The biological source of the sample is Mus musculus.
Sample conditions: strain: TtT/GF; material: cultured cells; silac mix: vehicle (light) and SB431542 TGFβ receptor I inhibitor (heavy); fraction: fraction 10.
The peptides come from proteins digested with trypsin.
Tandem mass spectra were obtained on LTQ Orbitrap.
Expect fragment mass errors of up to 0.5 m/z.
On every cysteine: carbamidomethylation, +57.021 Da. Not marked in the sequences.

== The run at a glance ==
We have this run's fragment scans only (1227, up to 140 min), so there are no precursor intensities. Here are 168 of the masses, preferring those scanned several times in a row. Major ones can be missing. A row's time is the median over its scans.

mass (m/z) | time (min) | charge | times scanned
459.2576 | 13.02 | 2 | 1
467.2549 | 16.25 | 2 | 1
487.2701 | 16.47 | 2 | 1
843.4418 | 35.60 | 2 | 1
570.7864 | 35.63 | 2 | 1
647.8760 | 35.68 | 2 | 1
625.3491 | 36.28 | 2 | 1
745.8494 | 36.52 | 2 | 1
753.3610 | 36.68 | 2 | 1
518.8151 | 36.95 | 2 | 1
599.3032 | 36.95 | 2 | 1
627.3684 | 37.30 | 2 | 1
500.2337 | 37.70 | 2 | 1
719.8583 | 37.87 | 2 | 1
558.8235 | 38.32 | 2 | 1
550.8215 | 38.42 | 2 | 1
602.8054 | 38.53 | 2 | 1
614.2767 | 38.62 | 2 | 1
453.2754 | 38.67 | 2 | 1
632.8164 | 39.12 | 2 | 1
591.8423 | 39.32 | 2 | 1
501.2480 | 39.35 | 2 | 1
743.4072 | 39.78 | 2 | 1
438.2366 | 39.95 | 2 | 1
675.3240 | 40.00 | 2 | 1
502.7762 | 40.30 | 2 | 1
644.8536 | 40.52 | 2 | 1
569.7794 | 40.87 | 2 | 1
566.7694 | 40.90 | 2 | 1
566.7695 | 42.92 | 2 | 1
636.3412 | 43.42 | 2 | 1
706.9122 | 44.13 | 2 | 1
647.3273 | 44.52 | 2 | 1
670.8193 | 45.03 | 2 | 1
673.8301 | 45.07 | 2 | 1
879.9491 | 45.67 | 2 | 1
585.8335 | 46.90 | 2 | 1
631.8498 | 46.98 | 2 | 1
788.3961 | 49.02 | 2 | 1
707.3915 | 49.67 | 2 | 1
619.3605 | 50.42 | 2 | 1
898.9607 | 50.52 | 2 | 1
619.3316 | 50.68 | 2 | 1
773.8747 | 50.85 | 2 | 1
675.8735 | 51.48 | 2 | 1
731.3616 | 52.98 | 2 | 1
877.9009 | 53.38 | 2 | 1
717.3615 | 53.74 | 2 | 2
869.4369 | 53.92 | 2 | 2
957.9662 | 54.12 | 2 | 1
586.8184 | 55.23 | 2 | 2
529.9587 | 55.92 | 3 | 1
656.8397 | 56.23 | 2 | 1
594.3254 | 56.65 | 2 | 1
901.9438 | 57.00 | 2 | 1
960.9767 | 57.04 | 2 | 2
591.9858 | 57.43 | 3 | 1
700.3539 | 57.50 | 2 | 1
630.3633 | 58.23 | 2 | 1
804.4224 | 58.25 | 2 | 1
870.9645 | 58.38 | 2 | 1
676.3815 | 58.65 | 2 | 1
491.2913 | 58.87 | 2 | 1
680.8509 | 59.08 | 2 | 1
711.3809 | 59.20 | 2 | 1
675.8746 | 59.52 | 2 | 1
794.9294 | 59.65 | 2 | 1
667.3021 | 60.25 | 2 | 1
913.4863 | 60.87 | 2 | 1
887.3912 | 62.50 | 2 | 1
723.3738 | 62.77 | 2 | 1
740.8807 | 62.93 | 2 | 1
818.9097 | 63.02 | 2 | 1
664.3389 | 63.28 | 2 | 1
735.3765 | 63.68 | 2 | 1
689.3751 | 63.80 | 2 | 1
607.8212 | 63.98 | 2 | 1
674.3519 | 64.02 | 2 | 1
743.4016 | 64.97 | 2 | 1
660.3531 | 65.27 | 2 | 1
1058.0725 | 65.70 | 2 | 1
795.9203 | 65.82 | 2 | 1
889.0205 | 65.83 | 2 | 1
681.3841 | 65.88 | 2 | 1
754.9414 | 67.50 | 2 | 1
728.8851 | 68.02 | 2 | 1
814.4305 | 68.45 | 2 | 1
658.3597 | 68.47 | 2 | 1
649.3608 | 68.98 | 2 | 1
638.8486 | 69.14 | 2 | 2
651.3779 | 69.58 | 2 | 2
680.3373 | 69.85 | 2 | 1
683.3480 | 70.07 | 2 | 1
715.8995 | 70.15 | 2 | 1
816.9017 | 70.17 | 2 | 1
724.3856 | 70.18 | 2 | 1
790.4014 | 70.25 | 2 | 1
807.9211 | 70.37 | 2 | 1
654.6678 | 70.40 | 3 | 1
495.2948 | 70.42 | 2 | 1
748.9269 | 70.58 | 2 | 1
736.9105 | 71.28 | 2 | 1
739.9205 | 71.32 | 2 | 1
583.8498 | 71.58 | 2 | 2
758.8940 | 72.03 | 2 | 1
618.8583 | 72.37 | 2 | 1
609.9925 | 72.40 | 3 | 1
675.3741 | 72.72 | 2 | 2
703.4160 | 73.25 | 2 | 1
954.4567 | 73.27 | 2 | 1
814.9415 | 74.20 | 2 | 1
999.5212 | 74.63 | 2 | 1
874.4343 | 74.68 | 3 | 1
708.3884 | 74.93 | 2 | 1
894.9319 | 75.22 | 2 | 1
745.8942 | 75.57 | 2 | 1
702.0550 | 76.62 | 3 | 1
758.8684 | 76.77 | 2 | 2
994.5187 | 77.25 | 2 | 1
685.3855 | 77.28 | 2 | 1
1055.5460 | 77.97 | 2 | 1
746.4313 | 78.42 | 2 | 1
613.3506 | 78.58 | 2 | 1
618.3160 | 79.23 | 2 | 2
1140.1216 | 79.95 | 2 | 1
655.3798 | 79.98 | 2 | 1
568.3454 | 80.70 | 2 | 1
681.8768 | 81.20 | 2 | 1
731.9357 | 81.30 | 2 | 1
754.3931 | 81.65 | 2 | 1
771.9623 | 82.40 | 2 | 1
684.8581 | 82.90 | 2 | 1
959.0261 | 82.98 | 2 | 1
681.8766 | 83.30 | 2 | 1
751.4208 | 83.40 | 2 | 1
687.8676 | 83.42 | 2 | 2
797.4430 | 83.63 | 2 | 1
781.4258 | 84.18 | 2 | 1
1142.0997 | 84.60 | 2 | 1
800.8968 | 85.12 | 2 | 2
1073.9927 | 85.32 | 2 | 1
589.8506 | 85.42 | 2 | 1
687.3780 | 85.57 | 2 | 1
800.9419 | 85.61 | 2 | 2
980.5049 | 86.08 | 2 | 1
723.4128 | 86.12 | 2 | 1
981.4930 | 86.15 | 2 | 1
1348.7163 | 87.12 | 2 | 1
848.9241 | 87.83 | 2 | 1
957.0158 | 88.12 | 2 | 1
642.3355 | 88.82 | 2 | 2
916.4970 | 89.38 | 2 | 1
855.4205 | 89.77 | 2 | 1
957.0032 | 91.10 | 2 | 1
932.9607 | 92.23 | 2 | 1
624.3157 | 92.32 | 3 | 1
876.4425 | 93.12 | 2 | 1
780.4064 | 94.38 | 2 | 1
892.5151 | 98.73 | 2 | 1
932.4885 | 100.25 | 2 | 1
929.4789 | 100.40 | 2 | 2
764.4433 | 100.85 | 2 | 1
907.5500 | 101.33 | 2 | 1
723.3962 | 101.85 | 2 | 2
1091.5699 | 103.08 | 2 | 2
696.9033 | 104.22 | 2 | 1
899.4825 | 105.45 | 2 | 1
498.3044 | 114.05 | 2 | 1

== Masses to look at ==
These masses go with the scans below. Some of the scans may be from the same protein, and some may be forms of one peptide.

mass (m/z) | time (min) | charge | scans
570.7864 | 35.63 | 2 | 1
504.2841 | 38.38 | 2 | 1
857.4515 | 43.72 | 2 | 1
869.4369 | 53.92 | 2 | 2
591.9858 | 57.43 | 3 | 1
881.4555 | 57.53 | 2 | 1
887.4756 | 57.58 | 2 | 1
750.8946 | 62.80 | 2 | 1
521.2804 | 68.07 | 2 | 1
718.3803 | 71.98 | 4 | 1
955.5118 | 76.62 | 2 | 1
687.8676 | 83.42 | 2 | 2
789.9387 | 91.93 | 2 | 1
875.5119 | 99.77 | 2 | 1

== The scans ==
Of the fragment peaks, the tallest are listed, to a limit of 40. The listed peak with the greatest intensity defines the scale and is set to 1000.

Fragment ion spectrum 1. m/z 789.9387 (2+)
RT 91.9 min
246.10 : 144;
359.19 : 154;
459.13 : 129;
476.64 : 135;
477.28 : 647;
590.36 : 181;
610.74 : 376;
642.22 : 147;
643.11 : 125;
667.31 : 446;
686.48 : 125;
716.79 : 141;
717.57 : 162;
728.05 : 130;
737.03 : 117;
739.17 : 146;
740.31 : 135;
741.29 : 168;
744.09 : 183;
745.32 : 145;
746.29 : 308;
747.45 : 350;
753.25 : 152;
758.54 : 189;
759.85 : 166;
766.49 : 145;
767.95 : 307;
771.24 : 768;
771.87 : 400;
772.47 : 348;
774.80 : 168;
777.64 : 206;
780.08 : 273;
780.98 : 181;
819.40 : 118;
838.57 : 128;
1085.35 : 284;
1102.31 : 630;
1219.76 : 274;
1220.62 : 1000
Peak identities: 477.28 y4, 590.36 y5, 838.57 y7, 1220.62 y11, 610.74 y11²⁺, 667.31 y12²⁺, 246.10 b2, 359.19 b3, 642.22 b6, 741.29 b7
Suggested sequence: MNLPGEVTFLPLNK[+6.0201]
Confidence in the match: near certain
Other possibilities: n/a
Protein: Structural maintenance of chromosomes protein 3 (Smc3, Q9CW03)

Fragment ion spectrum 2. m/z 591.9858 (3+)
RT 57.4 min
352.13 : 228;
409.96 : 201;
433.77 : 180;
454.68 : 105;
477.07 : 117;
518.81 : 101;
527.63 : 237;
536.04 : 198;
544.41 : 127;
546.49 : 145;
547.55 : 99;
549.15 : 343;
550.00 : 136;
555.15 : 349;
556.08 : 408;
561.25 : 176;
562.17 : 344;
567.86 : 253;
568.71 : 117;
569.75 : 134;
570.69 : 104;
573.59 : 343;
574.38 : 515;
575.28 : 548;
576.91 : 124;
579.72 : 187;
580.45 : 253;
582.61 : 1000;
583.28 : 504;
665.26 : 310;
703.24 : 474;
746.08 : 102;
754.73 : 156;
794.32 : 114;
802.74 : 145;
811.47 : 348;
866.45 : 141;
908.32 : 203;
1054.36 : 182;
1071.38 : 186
Peak identities: 665.26 y6, 794.32 y7, 908.32 y8, 454.68 y8²⁺, 1071.38 y9, 536.04 y9²⁺, 477.07 b4, 703.24 b6, 352.13 b6²⁺, 866.45 b7, 433.77 b7²⁺, 555.15 b9²⁺, 754.73 b13²⁺, 811.47 b14²⁺
Suggested sequence: R[+6.0201]GPCIIYNEDNGIIK[+6.0201]
Confidence in the match: near certain
Other possibilities: n/a
Protein: Large ribosomal subunit protein uL4 (Rpl4, Q9D8E6)

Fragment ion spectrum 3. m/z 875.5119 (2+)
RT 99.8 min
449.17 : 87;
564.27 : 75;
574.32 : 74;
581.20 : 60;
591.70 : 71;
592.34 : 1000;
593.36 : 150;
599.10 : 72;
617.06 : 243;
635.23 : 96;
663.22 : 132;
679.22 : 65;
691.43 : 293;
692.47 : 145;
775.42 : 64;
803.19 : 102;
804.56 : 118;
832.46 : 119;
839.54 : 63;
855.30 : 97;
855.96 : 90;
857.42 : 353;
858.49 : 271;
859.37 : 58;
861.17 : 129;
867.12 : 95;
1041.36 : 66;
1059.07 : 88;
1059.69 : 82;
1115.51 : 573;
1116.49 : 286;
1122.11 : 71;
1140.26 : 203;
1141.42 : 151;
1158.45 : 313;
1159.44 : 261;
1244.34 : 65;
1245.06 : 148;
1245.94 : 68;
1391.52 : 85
Peak identities: 592.34 y5, 691.43 y6, 804.56 y7, 1115.51 y10, 635.23 b6, 1059.69 b10, 1158.45 b11, 574.32 y5-H2O, 1041.36 b10-H2O, 593.36 y5 iso1, 692.47 y6 iso1, 1116.49 y10 iso1, 1159.44 b11 iso1
Suggested sequence: GSLTFEPLTLVPIQTK[+6.0201]
Confidence in the match: very likely
Other possibilities: n/a
Protein: Xaa-Pro aminopeptidase 1 (Xpnpep1, Q6P1B1)

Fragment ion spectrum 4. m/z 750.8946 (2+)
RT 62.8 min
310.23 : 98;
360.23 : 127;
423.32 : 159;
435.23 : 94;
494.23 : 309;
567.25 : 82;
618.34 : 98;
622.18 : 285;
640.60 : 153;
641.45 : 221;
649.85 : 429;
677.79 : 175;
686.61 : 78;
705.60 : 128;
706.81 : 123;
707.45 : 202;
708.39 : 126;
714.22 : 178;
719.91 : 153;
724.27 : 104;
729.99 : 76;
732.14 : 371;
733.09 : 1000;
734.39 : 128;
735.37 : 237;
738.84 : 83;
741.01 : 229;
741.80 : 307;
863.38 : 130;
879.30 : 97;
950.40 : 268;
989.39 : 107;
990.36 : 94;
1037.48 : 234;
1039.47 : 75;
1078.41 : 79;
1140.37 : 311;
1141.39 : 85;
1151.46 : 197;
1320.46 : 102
Peak identities: 310.23 y2, 494.23 y4, 622.18 y5, 735.37 y6, 863.38 y7, 950.40 y8, 1037.48 y9, 1151.46 y10, 649.85 y11²⁺, 879.30 b8, 1078.41 b10, 1320.46 b12, 567.25 y10-H2O²⁺, 989.39 b9-H2O, 423.32 y7-H2O²⁺ or y3, 741.80 precursor-H2O²⁺
Suggested sequence: TTFNSSQLQALER[+6.0201]
Confidence in the match: near certain
Other possibilities: n/a
Protein: Paired mesoderm homeobox protein 1 (Prrx1, P63013) (or a close relative)

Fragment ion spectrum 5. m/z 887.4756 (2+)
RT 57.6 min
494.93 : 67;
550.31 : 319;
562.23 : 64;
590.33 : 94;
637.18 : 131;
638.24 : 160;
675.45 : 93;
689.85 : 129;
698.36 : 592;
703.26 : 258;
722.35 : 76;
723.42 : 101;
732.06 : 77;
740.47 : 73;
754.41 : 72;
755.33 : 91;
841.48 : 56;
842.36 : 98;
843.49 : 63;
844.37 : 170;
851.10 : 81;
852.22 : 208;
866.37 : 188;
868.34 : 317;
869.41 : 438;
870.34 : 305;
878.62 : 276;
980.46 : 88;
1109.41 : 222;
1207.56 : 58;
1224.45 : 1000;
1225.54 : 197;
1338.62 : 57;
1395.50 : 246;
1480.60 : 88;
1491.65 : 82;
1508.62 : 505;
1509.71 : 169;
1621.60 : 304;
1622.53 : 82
Peak identities: 550.31 y5, 590.33 b5, 703.26 b6, 866.37 b7, 980.46 b8, 1109.41 b9, 1224.45 b10, 1338.62 b11, 1395.50 b12, 698.36 b12²⁺, 1508.62 b13, 1621.60 b14, 1207.56 b10-NH3, 1491.65 b13-NH3, 562.23 a5, 1480.60 a13, 878.62 precursor-H2O²⁺, 1225.54 b10 iso1, 1509.71 b13 iso1, 1622.53 b14 iso1
Suggested sequence: R[+6.0201]GPCIIYNEDNGIIK[+6.0201]
Confidence in the match: near certain
Other possibilities: n/a
Protein: Large ribosomal subunit protein uL4 (Rpl4, Q9D8E6)

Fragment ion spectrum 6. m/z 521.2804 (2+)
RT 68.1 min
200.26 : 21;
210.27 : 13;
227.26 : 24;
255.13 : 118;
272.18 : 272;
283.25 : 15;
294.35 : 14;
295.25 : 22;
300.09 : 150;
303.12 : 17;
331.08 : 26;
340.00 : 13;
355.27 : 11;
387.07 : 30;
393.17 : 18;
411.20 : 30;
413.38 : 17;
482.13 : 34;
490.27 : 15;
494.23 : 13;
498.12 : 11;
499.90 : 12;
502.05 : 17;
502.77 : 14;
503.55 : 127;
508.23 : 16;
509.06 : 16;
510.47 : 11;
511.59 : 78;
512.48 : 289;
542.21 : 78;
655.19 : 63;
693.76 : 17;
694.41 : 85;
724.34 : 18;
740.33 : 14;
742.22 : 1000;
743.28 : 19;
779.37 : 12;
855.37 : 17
Peak identities: 411.20 y3, 542.21 y4, 655.19 y5, 742.22 y6, 300.09 b2, 387.07 b3, 482.13 b4-H2O, 272.18 a2, 512.48 precursor-H2O²⁺, 743.28 y6 iso1
Suggested sequence: WISIMTER[+6.0201]
Confidence in the match: near certain
Other possibilities: n/a
Protein: Annexin A2 (Anxa2, P07356)

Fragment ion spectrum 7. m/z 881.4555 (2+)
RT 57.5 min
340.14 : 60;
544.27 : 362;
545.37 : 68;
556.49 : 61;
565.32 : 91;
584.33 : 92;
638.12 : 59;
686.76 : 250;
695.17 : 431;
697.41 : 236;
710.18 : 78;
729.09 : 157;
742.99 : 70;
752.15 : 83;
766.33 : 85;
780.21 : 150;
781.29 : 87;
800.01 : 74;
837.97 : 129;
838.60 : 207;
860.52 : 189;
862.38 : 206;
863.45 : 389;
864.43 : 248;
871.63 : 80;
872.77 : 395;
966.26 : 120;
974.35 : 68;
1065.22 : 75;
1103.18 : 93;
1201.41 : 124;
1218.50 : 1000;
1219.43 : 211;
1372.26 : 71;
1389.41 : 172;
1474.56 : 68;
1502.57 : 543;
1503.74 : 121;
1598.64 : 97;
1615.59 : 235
Peak identities: 544.27 y5, 1065.22 y9, 584.33 b5, 697.41 b6, 860.52 b7, 974.35 b8, 1218.50 b10, 1389.41 b12, 695.17 b12²⁺, 1502.57 b13, 1615.59 b14, 1201.41 b10-NH3, 1598.64 b14-NH3, 1474.56 a13, 872.77 precursor-H2O²⁺, 545.37 y5 iso1, 1219.43 b10 iso1, 1503.74 b13 iso1
Suggested sequence: RGPCIIYNEDNGIIK
Confidence in the match: near certain
Other possibilities: n/a
Protein: Large ribosomal subunit protein uL4 (Rpl4, Q9D8E6)

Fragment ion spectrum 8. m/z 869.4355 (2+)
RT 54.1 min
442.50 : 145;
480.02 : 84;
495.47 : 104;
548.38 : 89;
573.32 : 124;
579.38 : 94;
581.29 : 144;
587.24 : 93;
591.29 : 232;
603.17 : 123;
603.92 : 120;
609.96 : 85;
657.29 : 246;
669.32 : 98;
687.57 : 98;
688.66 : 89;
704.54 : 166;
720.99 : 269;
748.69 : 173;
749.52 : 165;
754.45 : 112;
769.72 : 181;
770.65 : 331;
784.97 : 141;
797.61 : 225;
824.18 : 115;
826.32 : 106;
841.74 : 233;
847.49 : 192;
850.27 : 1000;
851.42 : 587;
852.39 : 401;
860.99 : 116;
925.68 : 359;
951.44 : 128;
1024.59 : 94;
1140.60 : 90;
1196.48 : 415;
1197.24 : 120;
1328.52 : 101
Peak identities: 442.50 y3, 579.38 y4, 951.44 y8, 1196.48 y11, 720.99 y13²⁺, 770.65 y14²⁺, 847.49 y7-NH3, 581.29 b6-H2O
Suggested sequence: VVVLMGSTSDLGHCEK[+6.0201]
Confidence in the match: likely
Other possibilities: n/a
Protein: Bifunctional phosphoribosylaminoimidazole carboxylase/phosphoribosylaminoimidazole succinocarboxamide synthetase (Paics, Q9DCL9), if the peptide is right

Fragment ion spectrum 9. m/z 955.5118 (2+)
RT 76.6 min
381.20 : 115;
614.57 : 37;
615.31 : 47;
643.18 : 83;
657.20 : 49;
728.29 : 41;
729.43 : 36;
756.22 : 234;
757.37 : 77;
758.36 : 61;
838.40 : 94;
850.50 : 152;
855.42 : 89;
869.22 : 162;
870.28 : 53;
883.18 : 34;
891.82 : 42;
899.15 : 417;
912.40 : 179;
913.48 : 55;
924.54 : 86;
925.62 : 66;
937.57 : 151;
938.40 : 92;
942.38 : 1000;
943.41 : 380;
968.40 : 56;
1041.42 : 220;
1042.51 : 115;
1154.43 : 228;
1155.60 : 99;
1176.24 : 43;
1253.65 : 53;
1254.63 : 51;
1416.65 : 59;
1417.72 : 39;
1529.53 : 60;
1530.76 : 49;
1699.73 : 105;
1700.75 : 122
Peak identities: 381.20 y3, 942.38 y8, 1041.42 y9, 1154.43 y10, 1416.65 y12, 1699.73 y15, 850.50 y15²⁺, 899.15 y16²⁺, 756.22 b7, 869.22 b8, 968.40 b9, 1529.53 b14, 728.29 a7, 757.37 b7 iso1, 870.28 b8 iso1, 943.41 y8 iso1, 1042.51 y9 iso1, 1155.60 y10 iso1, 1417.72 y12 iso1, 1700.75 y15 iso1
Suggested sequence: LPPGEYVLVPSTFEPHK
Confidence in the match: near certain
Other possibilities: n/a
Protein: Calpain-2 catalytic subunit (Capn2, O08529)

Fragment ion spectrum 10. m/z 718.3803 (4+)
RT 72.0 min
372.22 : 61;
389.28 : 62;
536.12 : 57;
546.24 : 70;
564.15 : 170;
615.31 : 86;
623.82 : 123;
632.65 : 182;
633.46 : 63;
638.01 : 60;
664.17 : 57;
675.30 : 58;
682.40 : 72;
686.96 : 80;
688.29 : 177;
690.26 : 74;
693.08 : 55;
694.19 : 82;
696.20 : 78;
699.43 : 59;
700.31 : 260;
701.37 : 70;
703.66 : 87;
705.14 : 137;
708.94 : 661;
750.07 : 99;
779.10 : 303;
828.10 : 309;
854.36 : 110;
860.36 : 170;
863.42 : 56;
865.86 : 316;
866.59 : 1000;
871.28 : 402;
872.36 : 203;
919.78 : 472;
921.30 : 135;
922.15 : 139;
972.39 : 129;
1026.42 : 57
Peak identities: 638.01 y12²⁺, 921.30 y17²⁺, 779.10 y22³⁺, 828.10 y23³⁺, 866.59 y24³⁺, 919.78 y25³⁺, 389.28 b3, 536.12 b4, 564.15 b10²⁺, 863.42 b15²⁺, 693.08 y13-H2O²⁺, 854.36 b15-H2O²⁺
Suggested sequence: ICDFSNASK[+6.0201]PQTIQESTGGIVEVLHK[+6.0201]
Confidence in the match: toss-up
Other possibilities: n/a
Protein: Peroxisomal multifunctional enzyme type 2 (Hsd17b4, P51660), if the peptide is right

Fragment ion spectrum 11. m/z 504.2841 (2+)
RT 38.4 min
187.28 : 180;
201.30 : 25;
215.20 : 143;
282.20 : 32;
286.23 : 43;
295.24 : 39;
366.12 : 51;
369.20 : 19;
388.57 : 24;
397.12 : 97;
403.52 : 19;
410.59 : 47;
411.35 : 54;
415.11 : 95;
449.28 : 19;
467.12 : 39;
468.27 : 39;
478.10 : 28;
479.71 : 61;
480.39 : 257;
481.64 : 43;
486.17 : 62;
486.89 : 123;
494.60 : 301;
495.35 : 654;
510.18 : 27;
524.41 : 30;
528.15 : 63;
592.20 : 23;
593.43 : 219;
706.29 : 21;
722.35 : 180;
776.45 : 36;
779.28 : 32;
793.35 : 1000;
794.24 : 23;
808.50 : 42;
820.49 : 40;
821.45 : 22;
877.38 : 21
Peak identities: 295.24 y2, 366.12 y3, 480.39 y4, 593.43 y5, 722.35 y6, 793.35 y7, 215.20 b2, 286.23 b3, 415.11 b4, 528.15 b5, 776.45 y7-NH3, 510.18 b5-H2O, 187.28 a2, 397.12 b4-H2O or y7²⁺, 495.35 precursor-H2O²⁺, 794.24 y7 iso1
Suggested sequence: TLAEINANR[+6.0201]
Confidence in the match: near certain
Other possibilities: n/a
Protein: Cytoplasmic dynein 1 intermediate chain 2 (Dync1i2, O88487)

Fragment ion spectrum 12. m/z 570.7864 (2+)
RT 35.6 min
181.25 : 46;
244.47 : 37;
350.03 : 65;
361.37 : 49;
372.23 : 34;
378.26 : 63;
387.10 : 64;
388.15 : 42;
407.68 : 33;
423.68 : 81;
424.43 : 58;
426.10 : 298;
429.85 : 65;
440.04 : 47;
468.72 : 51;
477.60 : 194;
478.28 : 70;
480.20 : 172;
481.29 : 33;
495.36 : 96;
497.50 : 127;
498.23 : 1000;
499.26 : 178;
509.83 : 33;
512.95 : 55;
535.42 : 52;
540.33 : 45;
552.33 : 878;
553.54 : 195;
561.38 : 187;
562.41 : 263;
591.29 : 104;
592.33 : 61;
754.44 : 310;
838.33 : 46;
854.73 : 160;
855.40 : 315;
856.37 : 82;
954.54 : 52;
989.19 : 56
Peak identities: 361.37 y3, 591.29 y5, 754.44 y6, 855.40 y7, 954.54 y8, 477.60 y8²⁺, 387.10 b4, 838.33 y7-NH3, 856.37 y7 iso1
Suggested sequence: DAVTYTEHAK[+6.0201]
Confidence in the match: near certain
Other possibilities: n/a
Protein: Histone H4 (H4c1, P62806)

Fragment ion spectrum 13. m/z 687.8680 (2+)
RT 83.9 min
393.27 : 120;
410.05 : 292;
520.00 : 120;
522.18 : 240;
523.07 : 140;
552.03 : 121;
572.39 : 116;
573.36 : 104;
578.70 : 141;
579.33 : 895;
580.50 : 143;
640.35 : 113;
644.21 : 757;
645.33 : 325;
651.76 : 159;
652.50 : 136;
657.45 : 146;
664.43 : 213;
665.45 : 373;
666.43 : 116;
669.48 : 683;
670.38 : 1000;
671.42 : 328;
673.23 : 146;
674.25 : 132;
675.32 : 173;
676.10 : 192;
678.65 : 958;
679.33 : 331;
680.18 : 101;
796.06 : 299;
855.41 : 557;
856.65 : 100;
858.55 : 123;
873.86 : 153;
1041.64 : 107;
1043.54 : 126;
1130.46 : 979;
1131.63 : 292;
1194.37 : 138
Peak identities: 393.27 y3, 522.18 y4, 579.33 y5, 1043.54 y9, 1130.46 y10, 665.45 b6, 1194.37 b11, 678.65 precursor-H2O²⁺, 580.50 y5 iso1, 666.43 b6 iso1, 1131.63 y10 iso1
Suggested sequence: MISGLYMGELVR[+6.0201]
Confidence in the match: near certain
Other possibilities: n/a
Protein: Hexokinase HKDC1 (Hkdc1, Q91W97)

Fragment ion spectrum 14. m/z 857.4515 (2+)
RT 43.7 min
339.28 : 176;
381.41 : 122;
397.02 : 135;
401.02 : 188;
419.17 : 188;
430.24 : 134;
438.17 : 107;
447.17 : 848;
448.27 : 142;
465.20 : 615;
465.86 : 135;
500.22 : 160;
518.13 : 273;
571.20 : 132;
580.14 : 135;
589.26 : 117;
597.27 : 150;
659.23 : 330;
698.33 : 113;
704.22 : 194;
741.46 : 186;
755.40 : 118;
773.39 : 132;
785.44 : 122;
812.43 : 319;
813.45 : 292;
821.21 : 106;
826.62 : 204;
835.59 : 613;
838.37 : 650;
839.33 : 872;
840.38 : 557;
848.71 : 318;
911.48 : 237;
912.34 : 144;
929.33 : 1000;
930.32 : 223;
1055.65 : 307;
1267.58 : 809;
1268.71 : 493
Peak identities: 447.17 y4, 659.23 y6, 929.33 y9, 465.20 y9²⁺, 785.44 b8, 1055.65 b11, 1267.58 b13, 741.46 y15-H2O²⁺, 848.71 precursor-H2O²⁺, 448.27 y4 iso1, 930.32 y9 iso1, 1268.71 b13 iso1
Suggested sequence: TITVALADGGRPDNTGR
Confidence in the match: very likely
Other possibilities: n/a
Protein: Alanine--tRNA ligase, cytoplasmic (Aars1, Q8BGQ7)

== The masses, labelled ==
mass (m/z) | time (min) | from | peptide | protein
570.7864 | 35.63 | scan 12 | DAVTYTEHAK[+6.0201] | H4c1
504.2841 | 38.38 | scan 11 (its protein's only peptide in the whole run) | TLAEINANR[+6.0201] | Dync1i2 (rests on one peptide)
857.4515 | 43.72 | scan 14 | TITVALADGGRPDNTGR | Aars1
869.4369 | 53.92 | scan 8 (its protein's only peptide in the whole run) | VVVLMGSTSDLGHCEK[+6.0201] (uncertain) | Paics, if the peptide is right (rests on one peptide)
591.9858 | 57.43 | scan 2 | R[+6.0201]GPCIIYNEDNGIIK[+6.0201] | Rpl4
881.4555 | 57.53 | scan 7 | RGPCIIYNEDNGIIK | Rpl4
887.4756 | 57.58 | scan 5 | R[+6.0201]GPCIIYNEDNGIIK[+6.0201] | Rpl4
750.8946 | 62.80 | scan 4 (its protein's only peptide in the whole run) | TTFNSSQLQALER[+6.0201] | Prrx1 (or a close relative) (rests on one peptide)
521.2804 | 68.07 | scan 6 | WISIMTER[+6.0201] | Anxa2
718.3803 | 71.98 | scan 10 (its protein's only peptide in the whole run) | ICDFSNASK[+6.0201]PQTIQESTGGIVEVLHK[+6.0201] (only a guess) | Hsd17b4, if the peptide is right (rests on one peptide)
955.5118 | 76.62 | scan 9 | LPPGEYVLVPSTFEPHK | Capn2
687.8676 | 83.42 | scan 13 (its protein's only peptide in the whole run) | MISGLYMGELVR[+6.0201] | Hkdc1 (rests on one peptide)
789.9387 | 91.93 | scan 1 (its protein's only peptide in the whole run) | MNLPGEVTFLPLNK[+6.0201] | Smc3 (rests on one peptide)
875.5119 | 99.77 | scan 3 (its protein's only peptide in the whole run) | GSLTFEPLTLVPIQTK[+6.0201] | Xpnpep1 (rests on one peptide)